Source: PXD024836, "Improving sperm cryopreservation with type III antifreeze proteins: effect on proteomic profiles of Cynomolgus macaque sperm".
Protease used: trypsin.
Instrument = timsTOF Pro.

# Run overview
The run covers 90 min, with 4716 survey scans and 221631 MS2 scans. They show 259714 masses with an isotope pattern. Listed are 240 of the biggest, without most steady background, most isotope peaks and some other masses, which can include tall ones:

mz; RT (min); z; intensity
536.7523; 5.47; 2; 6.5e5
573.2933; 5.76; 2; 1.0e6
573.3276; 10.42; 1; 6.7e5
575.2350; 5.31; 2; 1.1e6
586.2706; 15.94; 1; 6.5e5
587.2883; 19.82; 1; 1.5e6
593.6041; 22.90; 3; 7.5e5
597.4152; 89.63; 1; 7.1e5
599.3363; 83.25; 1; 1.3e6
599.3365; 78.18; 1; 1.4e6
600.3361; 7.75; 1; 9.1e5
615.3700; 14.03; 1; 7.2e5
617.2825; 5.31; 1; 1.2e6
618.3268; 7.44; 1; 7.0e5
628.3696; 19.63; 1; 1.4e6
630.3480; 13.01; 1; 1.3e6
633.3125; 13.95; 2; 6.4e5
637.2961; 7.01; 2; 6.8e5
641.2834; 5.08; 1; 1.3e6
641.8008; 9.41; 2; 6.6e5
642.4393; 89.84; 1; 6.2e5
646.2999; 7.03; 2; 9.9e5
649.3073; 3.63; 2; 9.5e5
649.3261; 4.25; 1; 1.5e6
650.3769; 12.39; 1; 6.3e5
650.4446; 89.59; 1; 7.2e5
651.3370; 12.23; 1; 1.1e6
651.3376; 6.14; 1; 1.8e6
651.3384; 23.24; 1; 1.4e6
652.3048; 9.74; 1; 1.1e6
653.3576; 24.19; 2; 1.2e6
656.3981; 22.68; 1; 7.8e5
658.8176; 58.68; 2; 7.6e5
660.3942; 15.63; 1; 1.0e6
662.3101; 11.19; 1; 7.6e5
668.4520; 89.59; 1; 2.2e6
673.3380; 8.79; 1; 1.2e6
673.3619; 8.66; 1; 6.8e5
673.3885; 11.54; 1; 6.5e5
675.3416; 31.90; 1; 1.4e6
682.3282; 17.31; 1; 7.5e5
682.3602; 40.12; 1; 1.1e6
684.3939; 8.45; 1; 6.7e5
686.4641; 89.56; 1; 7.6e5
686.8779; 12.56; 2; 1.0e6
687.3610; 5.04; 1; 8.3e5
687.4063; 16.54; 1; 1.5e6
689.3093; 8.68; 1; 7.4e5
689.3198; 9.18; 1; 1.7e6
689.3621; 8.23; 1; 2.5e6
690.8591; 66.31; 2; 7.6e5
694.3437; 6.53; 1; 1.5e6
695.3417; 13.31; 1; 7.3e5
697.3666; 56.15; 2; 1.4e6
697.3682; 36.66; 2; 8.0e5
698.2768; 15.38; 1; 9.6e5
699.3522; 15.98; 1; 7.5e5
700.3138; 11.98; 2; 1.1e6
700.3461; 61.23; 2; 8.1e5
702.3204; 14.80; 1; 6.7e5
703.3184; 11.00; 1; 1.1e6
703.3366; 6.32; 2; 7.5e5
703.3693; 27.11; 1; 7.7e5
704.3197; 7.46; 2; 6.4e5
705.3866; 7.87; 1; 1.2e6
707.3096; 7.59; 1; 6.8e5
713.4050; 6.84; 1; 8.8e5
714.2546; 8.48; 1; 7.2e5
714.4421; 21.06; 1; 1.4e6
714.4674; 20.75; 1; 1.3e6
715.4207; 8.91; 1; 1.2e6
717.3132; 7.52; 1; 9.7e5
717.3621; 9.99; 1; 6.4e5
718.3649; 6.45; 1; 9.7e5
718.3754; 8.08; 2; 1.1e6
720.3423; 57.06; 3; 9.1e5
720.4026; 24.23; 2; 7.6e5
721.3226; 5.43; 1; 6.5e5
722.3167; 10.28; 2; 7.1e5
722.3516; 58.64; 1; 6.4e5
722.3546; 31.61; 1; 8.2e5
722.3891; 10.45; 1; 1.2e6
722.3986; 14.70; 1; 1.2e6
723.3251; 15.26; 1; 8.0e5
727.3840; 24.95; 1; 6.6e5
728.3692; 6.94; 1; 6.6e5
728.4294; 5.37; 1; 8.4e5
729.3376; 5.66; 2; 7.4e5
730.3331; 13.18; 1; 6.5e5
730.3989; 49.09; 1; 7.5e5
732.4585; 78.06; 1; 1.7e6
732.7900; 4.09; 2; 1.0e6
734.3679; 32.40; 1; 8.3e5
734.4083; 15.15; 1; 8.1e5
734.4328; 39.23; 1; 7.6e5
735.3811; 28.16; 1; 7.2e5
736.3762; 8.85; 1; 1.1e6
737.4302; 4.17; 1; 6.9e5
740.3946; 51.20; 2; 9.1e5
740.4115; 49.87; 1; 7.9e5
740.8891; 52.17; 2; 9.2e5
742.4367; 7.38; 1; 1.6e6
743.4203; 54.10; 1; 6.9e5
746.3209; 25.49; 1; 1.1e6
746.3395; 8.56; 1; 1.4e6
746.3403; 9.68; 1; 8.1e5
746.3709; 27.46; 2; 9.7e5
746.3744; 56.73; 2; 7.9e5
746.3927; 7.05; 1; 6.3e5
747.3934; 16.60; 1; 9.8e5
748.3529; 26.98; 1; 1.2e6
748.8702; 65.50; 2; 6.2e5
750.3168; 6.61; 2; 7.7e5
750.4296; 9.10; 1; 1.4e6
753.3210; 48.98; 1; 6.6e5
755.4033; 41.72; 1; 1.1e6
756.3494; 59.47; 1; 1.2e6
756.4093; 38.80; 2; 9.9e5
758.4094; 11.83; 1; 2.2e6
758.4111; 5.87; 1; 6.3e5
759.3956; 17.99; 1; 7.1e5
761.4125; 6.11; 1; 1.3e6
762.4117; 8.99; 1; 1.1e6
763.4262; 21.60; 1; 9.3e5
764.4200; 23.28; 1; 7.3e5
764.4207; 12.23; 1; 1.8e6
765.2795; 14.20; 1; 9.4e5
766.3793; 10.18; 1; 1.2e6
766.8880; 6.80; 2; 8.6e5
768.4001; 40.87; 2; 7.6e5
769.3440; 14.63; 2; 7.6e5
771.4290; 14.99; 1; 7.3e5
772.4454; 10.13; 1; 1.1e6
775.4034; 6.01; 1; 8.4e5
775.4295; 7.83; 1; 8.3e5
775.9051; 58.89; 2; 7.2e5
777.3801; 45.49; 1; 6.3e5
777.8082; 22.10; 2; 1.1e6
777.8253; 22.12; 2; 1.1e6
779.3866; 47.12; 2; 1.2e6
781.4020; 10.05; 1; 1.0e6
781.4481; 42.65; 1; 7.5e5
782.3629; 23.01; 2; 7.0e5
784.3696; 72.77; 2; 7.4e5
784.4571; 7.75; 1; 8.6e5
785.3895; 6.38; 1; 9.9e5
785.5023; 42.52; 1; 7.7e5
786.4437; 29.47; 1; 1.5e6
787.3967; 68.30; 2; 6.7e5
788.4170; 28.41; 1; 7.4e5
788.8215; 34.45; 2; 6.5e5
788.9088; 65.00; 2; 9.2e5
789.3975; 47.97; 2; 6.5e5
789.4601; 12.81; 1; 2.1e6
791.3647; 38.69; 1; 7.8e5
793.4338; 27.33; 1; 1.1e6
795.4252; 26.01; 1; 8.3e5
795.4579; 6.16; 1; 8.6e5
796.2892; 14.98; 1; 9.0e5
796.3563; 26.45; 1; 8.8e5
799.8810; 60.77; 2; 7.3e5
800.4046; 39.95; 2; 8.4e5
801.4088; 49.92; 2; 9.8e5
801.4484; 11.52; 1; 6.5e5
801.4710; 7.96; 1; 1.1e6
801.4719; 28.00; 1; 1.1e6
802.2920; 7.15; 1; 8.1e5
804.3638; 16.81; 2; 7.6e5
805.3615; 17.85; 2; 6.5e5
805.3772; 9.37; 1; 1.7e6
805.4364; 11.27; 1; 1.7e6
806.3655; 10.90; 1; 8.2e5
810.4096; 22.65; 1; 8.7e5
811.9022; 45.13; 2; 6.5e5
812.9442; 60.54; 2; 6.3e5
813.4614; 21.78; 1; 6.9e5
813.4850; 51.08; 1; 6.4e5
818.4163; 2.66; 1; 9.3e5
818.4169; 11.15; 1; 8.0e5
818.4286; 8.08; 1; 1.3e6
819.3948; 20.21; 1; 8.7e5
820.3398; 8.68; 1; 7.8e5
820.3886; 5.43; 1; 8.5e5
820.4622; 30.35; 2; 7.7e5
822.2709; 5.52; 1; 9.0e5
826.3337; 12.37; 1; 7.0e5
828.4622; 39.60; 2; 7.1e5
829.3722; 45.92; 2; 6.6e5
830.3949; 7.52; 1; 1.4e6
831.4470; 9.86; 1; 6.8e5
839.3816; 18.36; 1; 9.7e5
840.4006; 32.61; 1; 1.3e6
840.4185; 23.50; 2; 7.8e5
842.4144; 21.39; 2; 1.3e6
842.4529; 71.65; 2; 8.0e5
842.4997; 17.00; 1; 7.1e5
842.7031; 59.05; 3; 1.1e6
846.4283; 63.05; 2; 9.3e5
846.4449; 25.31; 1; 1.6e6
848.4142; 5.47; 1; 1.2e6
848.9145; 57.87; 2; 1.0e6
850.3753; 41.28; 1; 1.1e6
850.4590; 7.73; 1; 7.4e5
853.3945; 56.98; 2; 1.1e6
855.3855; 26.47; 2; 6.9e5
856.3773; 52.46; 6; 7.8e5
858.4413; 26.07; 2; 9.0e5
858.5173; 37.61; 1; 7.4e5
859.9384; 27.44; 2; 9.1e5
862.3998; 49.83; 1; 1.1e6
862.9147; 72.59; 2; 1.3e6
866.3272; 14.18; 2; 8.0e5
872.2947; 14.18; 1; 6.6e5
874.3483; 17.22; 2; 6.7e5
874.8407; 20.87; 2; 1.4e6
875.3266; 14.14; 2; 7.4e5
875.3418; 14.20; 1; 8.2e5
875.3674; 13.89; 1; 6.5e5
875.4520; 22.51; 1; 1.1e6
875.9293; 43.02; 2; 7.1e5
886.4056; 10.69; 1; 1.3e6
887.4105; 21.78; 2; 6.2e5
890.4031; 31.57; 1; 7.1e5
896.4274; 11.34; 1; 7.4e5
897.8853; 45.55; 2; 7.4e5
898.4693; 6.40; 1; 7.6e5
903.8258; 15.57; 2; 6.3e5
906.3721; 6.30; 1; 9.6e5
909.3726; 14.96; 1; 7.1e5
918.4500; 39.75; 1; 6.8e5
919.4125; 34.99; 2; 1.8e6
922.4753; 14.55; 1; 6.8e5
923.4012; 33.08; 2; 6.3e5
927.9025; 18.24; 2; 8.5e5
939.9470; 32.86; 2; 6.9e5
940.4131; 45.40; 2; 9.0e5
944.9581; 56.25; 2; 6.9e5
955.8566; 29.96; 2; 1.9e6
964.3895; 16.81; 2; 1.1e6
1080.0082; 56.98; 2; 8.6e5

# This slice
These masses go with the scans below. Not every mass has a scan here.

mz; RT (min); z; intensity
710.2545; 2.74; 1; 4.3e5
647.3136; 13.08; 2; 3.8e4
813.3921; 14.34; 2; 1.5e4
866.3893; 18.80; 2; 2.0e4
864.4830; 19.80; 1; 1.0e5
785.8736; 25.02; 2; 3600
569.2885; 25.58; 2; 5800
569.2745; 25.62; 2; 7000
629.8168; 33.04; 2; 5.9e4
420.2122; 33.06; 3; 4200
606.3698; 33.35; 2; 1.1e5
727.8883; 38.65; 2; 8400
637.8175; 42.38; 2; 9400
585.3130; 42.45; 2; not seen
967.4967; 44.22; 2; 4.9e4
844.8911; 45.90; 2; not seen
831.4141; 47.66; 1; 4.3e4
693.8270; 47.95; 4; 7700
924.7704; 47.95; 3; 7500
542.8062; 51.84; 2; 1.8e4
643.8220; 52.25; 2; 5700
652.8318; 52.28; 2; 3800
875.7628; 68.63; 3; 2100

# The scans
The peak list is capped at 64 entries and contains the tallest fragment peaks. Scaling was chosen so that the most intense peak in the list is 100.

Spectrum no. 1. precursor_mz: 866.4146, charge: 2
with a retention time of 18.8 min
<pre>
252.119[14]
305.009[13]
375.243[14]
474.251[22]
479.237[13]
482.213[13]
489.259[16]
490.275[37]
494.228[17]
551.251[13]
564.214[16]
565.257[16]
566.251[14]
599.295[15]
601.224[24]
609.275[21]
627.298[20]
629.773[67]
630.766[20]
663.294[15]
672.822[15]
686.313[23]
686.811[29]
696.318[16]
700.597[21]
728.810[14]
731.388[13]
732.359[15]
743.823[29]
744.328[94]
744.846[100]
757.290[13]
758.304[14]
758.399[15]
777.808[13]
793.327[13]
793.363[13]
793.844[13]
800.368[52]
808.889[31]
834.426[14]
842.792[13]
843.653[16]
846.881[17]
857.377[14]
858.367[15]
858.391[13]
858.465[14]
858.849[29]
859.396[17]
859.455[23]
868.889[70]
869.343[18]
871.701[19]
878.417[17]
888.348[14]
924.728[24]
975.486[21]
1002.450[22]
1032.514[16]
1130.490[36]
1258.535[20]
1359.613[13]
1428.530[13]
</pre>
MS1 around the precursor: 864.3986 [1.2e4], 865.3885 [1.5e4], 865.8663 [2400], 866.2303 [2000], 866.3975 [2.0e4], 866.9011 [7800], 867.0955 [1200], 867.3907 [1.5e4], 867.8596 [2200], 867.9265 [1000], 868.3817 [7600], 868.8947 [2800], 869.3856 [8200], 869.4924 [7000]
Fragment ions:
  489.259 y4
  731.388 y6 +EI
  696.318 y11^2+
  744.846 y12^2+ +P
  808.889 y13^2+ +K
  609.275 b5
  1130.490 b9
  793.363 b13^2+
Peptide call: DKPHMQTYEIDLNK (0.60) or other (0.40)

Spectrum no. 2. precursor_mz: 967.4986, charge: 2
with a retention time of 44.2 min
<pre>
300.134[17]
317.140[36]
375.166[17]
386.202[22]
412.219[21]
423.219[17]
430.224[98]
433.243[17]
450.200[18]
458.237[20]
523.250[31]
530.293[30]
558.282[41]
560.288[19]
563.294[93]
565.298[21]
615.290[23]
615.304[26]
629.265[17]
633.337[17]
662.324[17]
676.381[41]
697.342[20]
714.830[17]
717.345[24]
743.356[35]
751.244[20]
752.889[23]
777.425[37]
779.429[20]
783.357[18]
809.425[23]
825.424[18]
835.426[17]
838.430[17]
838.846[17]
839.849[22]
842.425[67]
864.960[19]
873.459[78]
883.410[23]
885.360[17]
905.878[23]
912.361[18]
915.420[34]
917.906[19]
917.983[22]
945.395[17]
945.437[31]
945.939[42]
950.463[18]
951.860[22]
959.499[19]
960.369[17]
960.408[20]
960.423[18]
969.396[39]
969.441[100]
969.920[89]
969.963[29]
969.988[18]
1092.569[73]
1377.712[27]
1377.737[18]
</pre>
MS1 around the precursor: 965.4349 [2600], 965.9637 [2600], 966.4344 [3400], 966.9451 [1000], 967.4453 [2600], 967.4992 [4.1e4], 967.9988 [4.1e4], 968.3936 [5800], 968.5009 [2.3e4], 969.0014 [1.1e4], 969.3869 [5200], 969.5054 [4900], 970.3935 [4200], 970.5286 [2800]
Fragment ions:
  563.294 y5
  676.381 y6 +L
  777.425 y7 +T
  1092.569 y10 +SEV
  752.889 y14^2+
  809.425 y15^2+ +I
  873.459 y16^2+ +Q
  317.140 b3 +TSQ
  430.224 b4 +I
  558.282 b5 +Q
  615.304 b6 +G
  743.356 b7 +Q
  842.425 b8 +V
  864.960 y16-NH3^2+
  412.219 b4-H2O
Peptide call: TSQIQGQVSEVTLTLDSK (0.99)

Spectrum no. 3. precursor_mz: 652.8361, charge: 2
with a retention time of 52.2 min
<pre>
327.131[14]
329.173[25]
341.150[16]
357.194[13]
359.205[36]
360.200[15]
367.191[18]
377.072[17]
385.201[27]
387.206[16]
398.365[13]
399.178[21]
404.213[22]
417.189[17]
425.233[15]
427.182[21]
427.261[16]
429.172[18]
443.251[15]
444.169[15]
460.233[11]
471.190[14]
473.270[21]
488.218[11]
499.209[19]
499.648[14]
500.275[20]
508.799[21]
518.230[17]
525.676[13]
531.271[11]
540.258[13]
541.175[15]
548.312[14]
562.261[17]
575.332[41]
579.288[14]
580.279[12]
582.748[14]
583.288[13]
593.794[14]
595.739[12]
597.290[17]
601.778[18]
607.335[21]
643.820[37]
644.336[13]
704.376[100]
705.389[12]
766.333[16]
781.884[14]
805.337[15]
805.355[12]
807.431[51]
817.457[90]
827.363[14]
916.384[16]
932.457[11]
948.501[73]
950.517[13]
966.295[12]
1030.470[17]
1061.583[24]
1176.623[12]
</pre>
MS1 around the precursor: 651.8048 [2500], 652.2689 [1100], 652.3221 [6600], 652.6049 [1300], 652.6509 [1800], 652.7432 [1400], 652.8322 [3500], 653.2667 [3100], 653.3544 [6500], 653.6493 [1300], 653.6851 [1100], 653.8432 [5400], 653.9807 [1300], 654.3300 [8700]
Fragment ions:
  575.332 y5
  704.376 y6 +E
  817.457 y7 +I
  948.501 y8 +M
  1061.583 y9 +L
  1176.623 y10 +D
  488.218 b4
  471.190 b4-NH3
  583.288 b5-H2O
  827.363 b7-H2O
  643.820 prec-H2O^2+
  644.336 prec-NH3^2+
Peptide call: QDLMIEDSLLK (0.99)

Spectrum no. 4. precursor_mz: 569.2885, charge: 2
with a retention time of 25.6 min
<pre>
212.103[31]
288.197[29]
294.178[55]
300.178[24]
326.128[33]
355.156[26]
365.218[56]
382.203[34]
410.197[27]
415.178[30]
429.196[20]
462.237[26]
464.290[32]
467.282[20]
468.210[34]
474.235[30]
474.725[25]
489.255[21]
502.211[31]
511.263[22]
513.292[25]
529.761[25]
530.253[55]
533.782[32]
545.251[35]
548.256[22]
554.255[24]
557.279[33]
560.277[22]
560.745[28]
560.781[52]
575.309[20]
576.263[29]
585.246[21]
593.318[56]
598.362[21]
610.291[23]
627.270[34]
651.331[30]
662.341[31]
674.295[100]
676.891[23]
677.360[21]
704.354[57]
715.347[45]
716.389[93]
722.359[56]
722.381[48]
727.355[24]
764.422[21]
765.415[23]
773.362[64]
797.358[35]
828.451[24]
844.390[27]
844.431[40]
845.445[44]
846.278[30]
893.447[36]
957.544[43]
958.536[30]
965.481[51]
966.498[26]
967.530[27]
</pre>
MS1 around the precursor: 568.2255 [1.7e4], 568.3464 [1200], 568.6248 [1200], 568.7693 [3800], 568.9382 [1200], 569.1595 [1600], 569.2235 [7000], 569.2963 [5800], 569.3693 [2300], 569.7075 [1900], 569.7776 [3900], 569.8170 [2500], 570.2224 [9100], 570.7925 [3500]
Fragment ions:
  294.178 y2 +FK
  365.218 y3 +A
  464.290 y4 +V
  593.318 y5 +E
  722.381 y6 +E
  965.481 y8 +DK
  533.782 y9^2+ +T
  545.251 b5
  674.295 b6 +E
  773.362 b7 +V
  844.390 b8 +A
  575.309 y5-H2O
  704.354 y6-H2O
  474.235 y8-H2O^2+
  474.725 y8-NH3^2+
  560.277 prec-H2O^2+
  560.781 prec-NH3^2+
  429.196 internal EEVA
  502.211 internal DKEE
Peptide call: ATDKEEVAFK (0.99)

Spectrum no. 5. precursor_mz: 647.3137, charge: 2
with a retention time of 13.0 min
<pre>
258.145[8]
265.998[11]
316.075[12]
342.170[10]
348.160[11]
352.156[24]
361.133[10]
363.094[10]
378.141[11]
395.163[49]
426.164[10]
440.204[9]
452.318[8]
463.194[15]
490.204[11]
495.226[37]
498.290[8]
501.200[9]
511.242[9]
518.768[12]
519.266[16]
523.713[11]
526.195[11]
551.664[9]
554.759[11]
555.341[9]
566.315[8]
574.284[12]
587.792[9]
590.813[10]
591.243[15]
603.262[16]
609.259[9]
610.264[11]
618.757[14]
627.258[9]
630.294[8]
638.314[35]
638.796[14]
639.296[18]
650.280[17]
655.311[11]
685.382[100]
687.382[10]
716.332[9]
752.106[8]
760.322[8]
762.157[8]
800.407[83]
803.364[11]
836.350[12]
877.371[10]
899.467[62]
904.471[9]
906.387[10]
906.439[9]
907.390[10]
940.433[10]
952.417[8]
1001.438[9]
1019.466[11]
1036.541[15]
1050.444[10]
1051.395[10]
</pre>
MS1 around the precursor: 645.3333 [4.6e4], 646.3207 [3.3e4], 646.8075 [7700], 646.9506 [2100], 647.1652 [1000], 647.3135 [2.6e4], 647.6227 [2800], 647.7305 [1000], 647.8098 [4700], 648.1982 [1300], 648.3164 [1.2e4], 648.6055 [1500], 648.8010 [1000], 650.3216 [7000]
Fragment ions:
  685.382 y6
  800.407 y7 +D
  899.467 y8 +V
  1036.541 y9 +H
  518.768 y9^2+
  395.163 b3 +EQH
  609.259 b5 +VD
  906.387 b8 +PEA
  1019.466 b9 +L
  258.145 y2-NH3
  574.284 y10-NH3^2+
  378.141 b3-NH3
  591.243 b5-H2O
  638.314 prec-H2O^2+
  638.796 prec-NH3^2+
  352.156 internal HVD
  639.296 prec-NH3^2+ iso1
  907.390 b8 iso1
Peptide call: EQHVDPEALQK (0.99)

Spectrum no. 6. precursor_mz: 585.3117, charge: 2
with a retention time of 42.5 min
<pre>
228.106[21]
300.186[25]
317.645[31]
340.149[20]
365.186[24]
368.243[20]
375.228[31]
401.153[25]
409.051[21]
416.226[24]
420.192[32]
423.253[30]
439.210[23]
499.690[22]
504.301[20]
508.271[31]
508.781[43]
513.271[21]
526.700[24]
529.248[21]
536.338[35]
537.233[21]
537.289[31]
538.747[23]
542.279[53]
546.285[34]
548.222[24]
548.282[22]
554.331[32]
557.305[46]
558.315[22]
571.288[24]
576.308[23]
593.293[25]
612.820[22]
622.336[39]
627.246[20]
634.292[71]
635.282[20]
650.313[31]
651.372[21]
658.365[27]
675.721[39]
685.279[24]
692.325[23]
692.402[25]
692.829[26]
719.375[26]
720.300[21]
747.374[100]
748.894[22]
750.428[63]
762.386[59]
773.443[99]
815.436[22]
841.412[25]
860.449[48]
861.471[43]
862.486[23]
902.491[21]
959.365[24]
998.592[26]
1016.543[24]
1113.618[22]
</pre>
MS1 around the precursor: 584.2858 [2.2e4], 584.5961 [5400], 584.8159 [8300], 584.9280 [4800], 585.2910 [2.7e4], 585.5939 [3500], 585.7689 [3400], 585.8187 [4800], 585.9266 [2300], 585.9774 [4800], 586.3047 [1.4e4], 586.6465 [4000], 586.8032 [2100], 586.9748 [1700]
Fragment ions:
  423.253 y3 +LYK
  536.338 y4 +I
  750.428 y6 +VD
  508.271 y8^2+ +HQ
  420.192 b4
  317.645 b6^2+ +VD
  747.374 b7 +I
  860.449 b8 +L
  365.186 b7-H2O^2+
  719.375 a7
  576.308 prec-H2O^2+
Peptide call: PGHQVDILYK (0.98)

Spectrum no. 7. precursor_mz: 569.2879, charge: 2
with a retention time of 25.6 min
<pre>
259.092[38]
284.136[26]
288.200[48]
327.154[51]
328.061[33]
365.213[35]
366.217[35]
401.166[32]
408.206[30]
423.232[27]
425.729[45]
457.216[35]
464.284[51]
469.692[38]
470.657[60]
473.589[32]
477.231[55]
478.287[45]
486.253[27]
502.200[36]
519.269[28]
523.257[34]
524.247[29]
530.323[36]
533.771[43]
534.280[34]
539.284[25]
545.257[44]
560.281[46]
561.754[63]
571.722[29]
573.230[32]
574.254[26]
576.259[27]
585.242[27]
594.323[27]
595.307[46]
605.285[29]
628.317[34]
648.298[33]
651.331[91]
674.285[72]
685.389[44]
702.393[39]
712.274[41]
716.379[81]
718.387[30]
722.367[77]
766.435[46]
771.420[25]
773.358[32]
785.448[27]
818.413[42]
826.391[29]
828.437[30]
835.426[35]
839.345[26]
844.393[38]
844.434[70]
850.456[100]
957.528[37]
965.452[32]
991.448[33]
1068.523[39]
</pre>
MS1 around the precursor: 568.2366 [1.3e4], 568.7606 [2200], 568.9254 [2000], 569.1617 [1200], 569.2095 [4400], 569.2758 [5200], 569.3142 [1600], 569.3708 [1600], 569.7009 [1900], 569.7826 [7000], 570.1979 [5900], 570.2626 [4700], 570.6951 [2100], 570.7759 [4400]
The same precursor as scan 4 and at about the same time. The peaks in common include scan 4's b5, b6, b7, b8, y3, y4, y6 and y9^2+.
Fragment ions:
  365.213 y3 +AFK
  464.284 y4 +V
  722.367 y6 +EE
  850.456 y7 +K
  425.729 y7^2+
  533.771 y9^2+ +TD
  545.257 b5
  674.285 b6 +E
  773.358 b7 +V
  844.393 b8 +A
  991.448 b9 +F
  826.391 b8-H2O
  560.281 prec-H2O^2+
  486.253 internal KEEV
Peptide call: ATDKEEVAFK (0.99)

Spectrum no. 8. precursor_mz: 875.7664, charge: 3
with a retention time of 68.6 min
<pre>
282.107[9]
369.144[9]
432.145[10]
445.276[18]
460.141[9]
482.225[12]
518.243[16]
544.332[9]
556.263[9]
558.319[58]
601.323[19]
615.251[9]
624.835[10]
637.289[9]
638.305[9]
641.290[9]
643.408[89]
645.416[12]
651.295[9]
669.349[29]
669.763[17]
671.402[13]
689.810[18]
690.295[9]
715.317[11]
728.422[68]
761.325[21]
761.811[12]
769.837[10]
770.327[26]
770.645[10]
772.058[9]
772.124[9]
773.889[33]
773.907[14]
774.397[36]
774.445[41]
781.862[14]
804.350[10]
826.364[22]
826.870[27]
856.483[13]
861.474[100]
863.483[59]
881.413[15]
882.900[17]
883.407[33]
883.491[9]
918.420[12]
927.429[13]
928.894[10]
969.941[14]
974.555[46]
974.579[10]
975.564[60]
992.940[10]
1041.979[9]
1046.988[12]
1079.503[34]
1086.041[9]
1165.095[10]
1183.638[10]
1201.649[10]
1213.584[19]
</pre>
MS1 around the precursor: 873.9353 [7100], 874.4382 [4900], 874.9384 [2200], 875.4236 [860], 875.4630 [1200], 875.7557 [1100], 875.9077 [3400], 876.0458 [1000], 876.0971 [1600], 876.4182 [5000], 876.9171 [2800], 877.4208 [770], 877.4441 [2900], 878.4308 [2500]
Fragment ions:
  445.276 y4
  643.408 y6 +VV
  774.445 y7 +M
  861.474 y8 +S
  974.579 y9 +I
  544.332 y10^2+ +I
  773.907 y14^2+
  881.413 b8
  1079.503 b10 +PT
  689.810 b13^2+ +PDS
  769.837 b14^2+ +C(cam)
  826.364 b15^2+ +I
  882.900 b16^2+ +I
  637.289 b12-H2O^2+
  761.325 b14-NH3^2+
  826.870 b15^2+ iso1
  883.407 b16^2+ iso1
Peptide call: SITAQDHQPTPDSC(cam)IISMVVGQLK (0.90)

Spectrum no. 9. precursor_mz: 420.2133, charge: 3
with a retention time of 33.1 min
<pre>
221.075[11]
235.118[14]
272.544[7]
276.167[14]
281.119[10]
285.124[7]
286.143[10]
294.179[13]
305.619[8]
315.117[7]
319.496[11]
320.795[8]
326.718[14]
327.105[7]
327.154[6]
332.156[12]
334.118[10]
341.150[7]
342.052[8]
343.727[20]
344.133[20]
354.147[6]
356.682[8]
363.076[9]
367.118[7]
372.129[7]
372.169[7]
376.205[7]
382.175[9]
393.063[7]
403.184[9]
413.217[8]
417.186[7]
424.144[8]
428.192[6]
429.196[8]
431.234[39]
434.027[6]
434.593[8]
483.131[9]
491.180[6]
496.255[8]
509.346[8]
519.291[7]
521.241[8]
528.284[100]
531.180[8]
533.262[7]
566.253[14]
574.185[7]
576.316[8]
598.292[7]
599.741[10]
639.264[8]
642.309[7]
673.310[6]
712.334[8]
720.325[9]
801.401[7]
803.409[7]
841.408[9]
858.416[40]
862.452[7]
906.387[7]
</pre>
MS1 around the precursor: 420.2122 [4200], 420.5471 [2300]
Fragment ions:
  294.179 y2 +FK
  431.234 y3 +H
  528.284 y4 +P
  801.401 y6 +C(cam)L
  858.416 y7 +G
  276.167 a3
  372.129 internal GPGC(cam)
  428.192 internal PGC(cam)L
Peptide call: FVGPGC(cam)LPHFK (0.99)

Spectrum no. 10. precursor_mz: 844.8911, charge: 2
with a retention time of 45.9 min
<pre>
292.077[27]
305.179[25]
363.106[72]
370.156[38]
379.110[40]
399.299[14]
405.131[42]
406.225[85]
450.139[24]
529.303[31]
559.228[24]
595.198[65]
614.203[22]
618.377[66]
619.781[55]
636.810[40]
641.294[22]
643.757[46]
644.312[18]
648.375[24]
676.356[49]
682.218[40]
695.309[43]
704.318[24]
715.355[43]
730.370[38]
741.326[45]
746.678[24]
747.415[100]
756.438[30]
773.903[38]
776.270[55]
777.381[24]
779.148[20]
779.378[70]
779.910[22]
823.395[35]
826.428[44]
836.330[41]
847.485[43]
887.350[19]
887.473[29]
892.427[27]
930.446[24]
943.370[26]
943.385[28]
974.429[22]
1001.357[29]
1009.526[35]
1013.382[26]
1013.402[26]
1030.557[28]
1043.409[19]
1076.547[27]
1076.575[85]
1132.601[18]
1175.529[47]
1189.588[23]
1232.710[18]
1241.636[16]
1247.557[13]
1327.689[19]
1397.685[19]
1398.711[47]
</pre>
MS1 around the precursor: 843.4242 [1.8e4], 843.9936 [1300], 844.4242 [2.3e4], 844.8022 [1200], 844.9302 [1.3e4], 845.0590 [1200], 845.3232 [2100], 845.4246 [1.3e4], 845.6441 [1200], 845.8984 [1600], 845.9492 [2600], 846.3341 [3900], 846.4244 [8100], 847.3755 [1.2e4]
Fragment ions:
  305.179 y3 +SAK
  406.225 y4 +T
  618.377 y6 +LV
  747.415 y7 +E
  1076.575 y10 +SEL
  1397.685 y13 +ASY
  779.378 y14^2+ +C(cam)
  292.077 b2 +MC(cam)
  363.106 b3 +A
  450.139 b4 +S
  595.198 b5-H2O
  682.218 b6-H2O
Peptide call: MC(cam)ASYSELELVTSAK (0.99)

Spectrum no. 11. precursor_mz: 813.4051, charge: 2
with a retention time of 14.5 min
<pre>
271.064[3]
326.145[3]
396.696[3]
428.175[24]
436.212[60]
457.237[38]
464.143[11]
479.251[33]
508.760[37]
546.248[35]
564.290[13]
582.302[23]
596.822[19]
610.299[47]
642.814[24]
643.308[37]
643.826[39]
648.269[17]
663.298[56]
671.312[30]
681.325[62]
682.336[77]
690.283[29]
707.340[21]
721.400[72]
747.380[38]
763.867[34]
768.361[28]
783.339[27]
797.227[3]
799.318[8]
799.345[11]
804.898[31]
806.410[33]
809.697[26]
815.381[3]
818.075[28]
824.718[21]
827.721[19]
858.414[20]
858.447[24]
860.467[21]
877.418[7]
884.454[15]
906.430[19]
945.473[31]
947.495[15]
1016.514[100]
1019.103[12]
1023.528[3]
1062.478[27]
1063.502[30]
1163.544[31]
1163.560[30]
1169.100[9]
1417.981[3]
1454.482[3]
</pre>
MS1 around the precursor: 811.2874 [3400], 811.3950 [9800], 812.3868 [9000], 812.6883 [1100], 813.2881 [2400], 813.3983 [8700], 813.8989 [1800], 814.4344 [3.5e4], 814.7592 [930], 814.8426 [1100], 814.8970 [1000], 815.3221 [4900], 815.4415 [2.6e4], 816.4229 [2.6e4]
Fragment ions:
  721.400 y6
  858.447 y7 +H
  945.473 y8 +S
  1016.514 y9 +A
  508.760 y9^2+
  642.814 y11^2+ +HM
  707.340 y12^2+ +E
  763.867 y13^2+ +I
  479.251 b4
  610.299 b5 +M
  681.325 b6 +A
  768.361 b7 +S
  1063.502 b10 +HGT
  582.302 a5
  804.898 prec-NH3^2+
Peptide call: VIEHMASHGTQFLR (0.99)

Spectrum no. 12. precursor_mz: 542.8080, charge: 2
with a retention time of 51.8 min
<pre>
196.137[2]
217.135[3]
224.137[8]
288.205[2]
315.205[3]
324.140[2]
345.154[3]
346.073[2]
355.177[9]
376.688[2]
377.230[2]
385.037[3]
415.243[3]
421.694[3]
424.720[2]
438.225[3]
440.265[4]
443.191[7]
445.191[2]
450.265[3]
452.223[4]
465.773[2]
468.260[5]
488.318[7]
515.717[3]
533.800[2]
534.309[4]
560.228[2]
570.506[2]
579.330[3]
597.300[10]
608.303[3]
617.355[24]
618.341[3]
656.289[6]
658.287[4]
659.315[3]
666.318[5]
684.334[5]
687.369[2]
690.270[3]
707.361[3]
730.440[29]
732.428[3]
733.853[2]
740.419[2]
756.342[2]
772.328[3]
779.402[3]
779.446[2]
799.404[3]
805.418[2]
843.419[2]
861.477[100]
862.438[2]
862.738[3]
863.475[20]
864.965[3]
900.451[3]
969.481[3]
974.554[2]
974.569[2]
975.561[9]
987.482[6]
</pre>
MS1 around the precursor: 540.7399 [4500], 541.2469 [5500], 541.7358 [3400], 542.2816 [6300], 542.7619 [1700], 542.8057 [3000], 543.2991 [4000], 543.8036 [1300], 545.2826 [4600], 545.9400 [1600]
Fragment ions: nothing assigned
Peptide call: unidentified

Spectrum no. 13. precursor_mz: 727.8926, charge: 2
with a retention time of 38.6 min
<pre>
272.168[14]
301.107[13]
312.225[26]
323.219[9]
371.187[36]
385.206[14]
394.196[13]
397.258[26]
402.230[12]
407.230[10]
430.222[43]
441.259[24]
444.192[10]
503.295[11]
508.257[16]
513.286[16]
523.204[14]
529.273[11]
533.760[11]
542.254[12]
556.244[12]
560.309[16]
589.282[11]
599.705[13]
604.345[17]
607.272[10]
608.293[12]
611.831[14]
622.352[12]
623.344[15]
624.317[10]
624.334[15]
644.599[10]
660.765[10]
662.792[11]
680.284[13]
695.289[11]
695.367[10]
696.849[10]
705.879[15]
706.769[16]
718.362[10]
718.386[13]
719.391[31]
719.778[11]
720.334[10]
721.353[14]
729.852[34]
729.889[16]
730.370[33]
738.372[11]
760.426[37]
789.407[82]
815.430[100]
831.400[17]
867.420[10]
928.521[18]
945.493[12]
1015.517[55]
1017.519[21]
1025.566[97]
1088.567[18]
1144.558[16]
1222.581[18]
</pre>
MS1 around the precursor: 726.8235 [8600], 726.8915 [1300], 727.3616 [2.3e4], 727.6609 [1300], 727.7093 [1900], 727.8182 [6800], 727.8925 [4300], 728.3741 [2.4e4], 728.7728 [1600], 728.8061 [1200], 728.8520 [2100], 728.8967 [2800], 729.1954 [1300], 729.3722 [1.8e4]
Fragment ions:
  397.258 y3 +HLK
  560.309 y4 +Y
  718.386 y6 +GT
  815.430 y7 +P
  928.521 y8 +I
  1025.566 y9 +P
  513.286 y9^2+
  430.222 b4
  611.831 y11-H2O^2+
  622.352 b6-H2O
  623.344 b6-NH3
  402.230 a4
  719.391 prec-NH3^2+
  556.244 internal PGTYH
Peptide call: LTNTPIPGTYHLK (0.99)

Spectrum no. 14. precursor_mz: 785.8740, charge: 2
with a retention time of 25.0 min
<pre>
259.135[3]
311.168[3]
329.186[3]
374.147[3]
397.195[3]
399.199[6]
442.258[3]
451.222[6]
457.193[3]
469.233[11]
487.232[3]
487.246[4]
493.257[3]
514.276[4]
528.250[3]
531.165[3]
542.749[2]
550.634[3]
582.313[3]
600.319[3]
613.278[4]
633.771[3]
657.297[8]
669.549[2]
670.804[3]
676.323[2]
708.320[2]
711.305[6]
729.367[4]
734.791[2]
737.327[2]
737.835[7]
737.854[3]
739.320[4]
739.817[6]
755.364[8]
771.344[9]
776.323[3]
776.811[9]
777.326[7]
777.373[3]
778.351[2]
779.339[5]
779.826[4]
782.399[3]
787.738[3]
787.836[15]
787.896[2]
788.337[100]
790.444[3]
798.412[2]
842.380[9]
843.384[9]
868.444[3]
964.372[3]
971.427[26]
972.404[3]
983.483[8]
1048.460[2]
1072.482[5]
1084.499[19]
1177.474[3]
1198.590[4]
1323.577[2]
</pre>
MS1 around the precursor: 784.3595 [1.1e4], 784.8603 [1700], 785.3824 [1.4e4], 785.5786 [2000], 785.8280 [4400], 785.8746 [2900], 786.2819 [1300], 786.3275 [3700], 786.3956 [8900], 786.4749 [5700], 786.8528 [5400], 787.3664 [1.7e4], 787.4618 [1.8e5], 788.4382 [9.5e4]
Fragment ions:
  613.278 y5
  771.344 y7 +GT
  842.380 y8 +A
  971.427 y9 +E
  1084.499 y10 +I
  542.749 y10^2+
  487.246 b6
  600.319 b7 +I
  729.367 b8 +E
  469.233 b6-H2O
  582.313 b7-H2O
  782.399 b9-H2O
  777.373 prec-NH3^2+
  843.384 y8 iso1
Peptide call: SAGASIIEAGTSESYK (0.90)

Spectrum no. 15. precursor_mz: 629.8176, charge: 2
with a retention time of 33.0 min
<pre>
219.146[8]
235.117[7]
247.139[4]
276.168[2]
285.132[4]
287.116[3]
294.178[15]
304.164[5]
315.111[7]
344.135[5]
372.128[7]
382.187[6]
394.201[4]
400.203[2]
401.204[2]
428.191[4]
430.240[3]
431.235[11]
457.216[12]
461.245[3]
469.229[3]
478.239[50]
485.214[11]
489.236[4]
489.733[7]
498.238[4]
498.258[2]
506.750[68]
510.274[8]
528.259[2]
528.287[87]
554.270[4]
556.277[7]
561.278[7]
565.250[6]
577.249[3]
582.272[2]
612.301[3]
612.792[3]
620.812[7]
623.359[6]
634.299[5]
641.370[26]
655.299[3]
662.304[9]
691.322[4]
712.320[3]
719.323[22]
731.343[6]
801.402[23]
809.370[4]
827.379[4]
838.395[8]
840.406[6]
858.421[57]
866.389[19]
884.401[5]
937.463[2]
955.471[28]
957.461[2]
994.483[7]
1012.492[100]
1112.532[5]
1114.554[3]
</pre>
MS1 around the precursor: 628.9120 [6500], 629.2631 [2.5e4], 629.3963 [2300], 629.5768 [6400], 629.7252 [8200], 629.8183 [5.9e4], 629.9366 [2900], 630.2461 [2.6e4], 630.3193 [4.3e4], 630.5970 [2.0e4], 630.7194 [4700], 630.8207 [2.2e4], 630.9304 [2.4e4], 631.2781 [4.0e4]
Same neutral mass as scan 9, in a different charge state and at about the same time. The peaks in common include that scan's y2, y3, y4, y6 and y7.
Fragment ions:
  294.178 y2 +FK
  431.235 y3 +H
  528.287 y4 +P
  641.370 y5 +L
  801.402 y6 +C(cam)
  401.204 y6^2+
  858.421 y7 +G
  955.471 y8 +P
  478.239 y8^2+
  1012.492 y9 +G
  506.750 y9^2+
  247.139 b2 +FV
  304.164 b3 +G
  731.343 b7
  1112.532 b10 +PHF
  510.274 y4-H2O
  498.238 y9-NH3^2+
  219.146 a2
  276.168 a3
  620.812 prec-H2O^2+
  235.117 internal PH
  285.132 internal HF
  315.111 internal PGC(cam)
  372.128 internal GPGC(cam)
  428.191 internal PGC(cam)L
  662.304 internal PGC(cam)LPH
Peptide call: FVGPGC(cam)LPHFK (0.99)

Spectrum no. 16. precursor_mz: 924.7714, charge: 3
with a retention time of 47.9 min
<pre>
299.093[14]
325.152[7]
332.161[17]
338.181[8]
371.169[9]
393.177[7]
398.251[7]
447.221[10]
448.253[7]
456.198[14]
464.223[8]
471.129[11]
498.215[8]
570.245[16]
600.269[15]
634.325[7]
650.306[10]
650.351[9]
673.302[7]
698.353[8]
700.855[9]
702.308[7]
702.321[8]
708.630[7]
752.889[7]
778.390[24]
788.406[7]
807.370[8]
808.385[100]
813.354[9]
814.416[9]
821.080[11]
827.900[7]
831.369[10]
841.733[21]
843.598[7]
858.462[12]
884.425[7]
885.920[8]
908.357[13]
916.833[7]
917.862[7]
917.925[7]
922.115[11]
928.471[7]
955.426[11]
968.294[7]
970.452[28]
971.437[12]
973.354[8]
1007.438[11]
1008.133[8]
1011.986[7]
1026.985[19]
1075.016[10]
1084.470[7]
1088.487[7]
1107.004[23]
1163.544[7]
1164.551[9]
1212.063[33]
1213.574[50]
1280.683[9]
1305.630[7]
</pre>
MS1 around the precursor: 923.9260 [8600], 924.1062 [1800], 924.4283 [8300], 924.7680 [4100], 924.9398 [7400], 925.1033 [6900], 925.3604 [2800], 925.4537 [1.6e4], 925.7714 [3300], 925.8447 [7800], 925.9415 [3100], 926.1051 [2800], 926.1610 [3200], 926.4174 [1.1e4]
Fragment ions:
  338.181 y2 +YR
  1007.438 y8
  884.425 y15^2+
  970.452 y17^2+ +DG
  1026.985 y18^2+ +I
  1107.004 y19^2+ +C(cam)
  1163.544 y20^2+ +L
  1212.063 y21^2+ +P
  808.385 y21^3+
  447.221 b4
  332.161 b3-H2O
  702.321 b6-H2O
  371.169 internal PLC(cam)
Peptide call: YSVPLC(cam)IDGNPVLLSHHNVM(ox)GDYR (0.90)

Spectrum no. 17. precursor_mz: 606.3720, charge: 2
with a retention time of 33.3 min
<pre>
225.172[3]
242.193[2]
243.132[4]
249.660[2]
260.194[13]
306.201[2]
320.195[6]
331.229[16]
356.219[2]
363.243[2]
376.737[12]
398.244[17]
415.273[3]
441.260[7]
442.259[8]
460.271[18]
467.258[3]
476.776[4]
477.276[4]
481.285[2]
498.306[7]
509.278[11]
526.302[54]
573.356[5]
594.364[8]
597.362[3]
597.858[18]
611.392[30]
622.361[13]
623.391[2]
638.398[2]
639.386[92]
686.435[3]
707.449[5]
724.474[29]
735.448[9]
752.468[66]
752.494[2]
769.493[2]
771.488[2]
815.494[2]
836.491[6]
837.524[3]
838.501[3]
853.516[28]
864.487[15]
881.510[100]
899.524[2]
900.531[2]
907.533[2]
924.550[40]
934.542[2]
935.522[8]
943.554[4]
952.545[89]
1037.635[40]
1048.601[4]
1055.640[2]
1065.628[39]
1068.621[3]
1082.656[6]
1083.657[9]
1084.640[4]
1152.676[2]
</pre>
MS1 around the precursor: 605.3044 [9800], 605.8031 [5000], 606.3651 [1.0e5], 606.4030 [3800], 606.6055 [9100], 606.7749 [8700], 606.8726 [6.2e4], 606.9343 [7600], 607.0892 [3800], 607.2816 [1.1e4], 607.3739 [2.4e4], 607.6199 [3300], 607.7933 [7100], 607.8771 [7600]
Fragment ions:
  260.194 y2 +LK
  331.229 y3 +A
  460.271 y4 +E
  573.356 y5 +I
  686.435 y6 +L
  1055.640 y9 +LQQ
  398.244 b3 +RLQ
  526.302 b4 +Q
  639.386 b5 +L
  320.195 b5^2+
  752.468 b6 +I
  376.737 b6^2+
  881.510 b7 +E
  441.260 b7^2+
  952.545 b8 +A
  476.776 b8^2+
  1065.628 b9 +L
  442.259 y4-H2O
  509.278 b4-NH3
  622.361 b5-NH3
  735.448 b6-NH3
  864.487 b7-NH3
  934.542 b8-H2O
  935.522 b8-NH3
  1048.601 b9-NH3
  242.193 a2
  498.306 a4
  611.392 a5
  724.474 a6
  853.516 a7
  924.550 a8
  1037.635 a9
  597.362 prec-H2O^2+
  597.858 prec-NH3^2+
  243.132 internal IE
  477.276 b8^2+ iso1
Peptide call: RLQQLIEALK (0.99)

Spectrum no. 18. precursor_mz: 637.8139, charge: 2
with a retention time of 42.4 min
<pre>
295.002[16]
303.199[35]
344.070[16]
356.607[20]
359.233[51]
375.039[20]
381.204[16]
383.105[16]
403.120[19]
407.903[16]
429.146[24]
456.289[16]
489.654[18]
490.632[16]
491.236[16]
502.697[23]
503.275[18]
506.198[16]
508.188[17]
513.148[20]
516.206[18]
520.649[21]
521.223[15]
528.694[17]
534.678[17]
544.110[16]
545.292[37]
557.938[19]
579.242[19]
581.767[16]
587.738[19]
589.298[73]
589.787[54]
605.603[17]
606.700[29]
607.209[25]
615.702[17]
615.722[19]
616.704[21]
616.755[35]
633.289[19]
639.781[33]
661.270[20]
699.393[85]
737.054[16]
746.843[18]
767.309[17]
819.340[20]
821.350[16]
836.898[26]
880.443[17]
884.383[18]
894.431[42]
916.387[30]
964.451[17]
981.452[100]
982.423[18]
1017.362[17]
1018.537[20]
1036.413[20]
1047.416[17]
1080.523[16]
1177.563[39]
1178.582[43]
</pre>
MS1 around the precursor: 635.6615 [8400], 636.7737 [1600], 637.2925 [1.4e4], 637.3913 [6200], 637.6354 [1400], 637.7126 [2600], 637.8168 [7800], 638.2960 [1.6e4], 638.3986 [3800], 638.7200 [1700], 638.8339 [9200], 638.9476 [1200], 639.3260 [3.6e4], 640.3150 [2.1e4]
Fragment ions:
  359.233 y3 +IAR
  545.292 y5 +AD
  894.431 y8 +SFD
  981.452 y9 +S
  491.236 y9^2+
  1080.523 y10 +V
  1177.563 y11 +P
  589.298 y11^2+
  381.204 b4
  916.387 b9
  964.451 y9-NH3
Peptide call: PPVSSFDADIAR (0.75) or other (0.25)

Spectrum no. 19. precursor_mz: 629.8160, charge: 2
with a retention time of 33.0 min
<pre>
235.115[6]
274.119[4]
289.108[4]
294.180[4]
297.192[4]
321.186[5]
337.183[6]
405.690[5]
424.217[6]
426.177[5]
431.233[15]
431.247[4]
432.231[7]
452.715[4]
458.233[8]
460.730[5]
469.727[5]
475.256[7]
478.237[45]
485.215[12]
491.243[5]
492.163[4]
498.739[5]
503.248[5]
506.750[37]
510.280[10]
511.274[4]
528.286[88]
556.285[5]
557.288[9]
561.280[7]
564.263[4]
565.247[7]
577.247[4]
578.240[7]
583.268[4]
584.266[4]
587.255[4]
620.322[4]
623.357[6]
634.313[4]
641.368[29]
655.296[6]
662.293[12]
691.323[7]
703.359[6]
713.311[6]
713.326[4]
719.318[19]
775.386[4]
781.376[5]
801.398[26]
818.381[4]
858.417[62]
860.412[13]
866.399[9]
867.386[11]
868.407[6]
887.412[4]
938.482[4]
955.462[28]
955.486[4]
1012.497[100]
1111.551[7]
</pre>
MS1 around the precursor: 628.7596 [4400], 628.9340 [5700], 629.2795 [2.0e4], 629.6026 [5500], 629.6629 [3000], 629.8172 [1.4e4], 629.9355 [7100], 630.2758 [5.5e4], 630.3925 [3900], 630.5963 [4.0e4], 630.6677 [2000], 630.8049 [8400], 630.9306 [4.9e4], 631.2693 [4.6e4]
Same neutral mass as scan 9, at another charge and at about the same time. Shared peaks include that scan's y2, y4, y6 and y7.
Fragment ions:
  294.180 y2 +FK
  431.247 y3 +H
  528.286 y4 +P
  641.368 y5 +L
  321.186 y5^2+
  801.398 y6 +C(cam)
  858.417 y7 +G
  955.486 y8 +P
  478.237 y8^2+
  1012.497 y9 +G
  506.750 y9^2+
  1111.551 y10 +V
  556.285 y10^2+
  458.233 b5
  510.280 y4-H2O
  511.274 y4-NH3
  469.727 y8-NH3^2+
  713.326 b7-H2O
  235.115 internal PH
  274.119 internal C(cam)L
Peptide call: FVGPGC(cam)LPHFK (0.99)

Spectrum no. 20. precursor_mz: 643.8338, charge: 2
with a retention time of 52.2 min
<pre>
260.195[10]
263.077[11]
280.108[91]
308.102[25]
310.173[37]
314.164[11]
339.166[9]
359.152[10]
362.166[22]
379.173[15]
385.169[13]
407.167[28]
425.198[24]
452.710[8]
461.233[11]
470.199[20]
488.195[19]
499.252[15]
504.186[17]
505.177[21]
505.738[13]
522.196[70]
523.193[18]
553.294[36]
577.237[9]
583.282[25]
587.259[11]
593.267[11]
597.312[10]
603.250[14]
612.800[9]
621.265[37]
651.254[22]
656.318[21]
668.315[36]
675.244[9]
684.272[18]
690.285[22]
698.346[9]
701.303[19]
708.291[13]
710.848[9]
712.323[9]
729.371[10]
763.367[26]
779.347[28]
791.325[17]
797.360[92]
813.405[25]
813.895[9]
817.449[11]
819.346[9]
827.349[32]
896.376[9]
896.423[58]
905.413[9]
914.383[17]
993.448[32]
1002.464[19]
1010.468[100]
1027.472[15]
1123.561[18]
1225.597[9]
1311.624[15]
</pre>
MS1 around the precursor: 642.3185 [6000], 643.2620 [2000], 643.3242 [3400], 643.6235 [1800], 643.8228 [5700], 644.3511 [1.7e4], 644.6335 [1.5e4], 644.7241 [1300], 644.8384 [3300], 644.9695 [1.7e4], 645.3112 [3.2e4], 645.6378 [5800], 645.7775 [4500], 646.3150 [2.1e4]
Fragment ions: nothing assigned
Peptide call: no confident match

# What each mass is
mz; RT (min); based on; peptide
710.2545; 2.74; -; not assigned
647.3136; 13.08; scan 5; EQHVDPEALQK
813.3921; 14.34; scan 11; VIEHMASHGTQFLR
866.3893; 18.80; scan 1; DKPHMQTYEIDLNK (uncertain)
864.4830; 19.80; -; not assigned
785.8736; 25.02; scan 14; SAGASIIEAGTSESYK
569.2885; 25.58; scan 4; ATDKEEVAFK
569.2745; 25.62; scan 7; ATDKEEVAFK
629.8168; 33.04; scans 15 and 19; FVGPGC(cam)LPHFK
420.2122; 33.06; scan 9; FVGPGC(cam)LPHFK
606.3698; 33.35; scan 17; RLQQLIEALK
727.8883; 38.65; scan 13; LTNTPIPGTYHLK
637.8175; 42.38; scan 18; PPVSSFDADIAR (uncertain)
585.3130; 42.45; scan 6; PGHQVDILYK
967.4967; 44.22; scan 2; TSQIQGQVSEVTLTLDSK
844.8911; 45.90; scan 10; MC(cam)ASYSELELVTSAK
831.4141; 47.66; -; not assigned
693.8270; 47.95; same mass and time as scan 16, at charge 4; YSVPLC(cam)IDGNPVLLSHHNVM(ox)GDYR
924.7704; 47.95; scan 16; YSVPLC(cam)IDGNPVLLSHHNVM(ox)GDYR
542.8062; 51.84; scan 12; not assigned
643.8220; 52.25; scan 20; not assigned
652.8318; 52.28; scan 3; QDLMIEDSLLK
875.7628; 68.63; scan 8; SITAQDHQPTPDSC(cam)IISMVVGQLK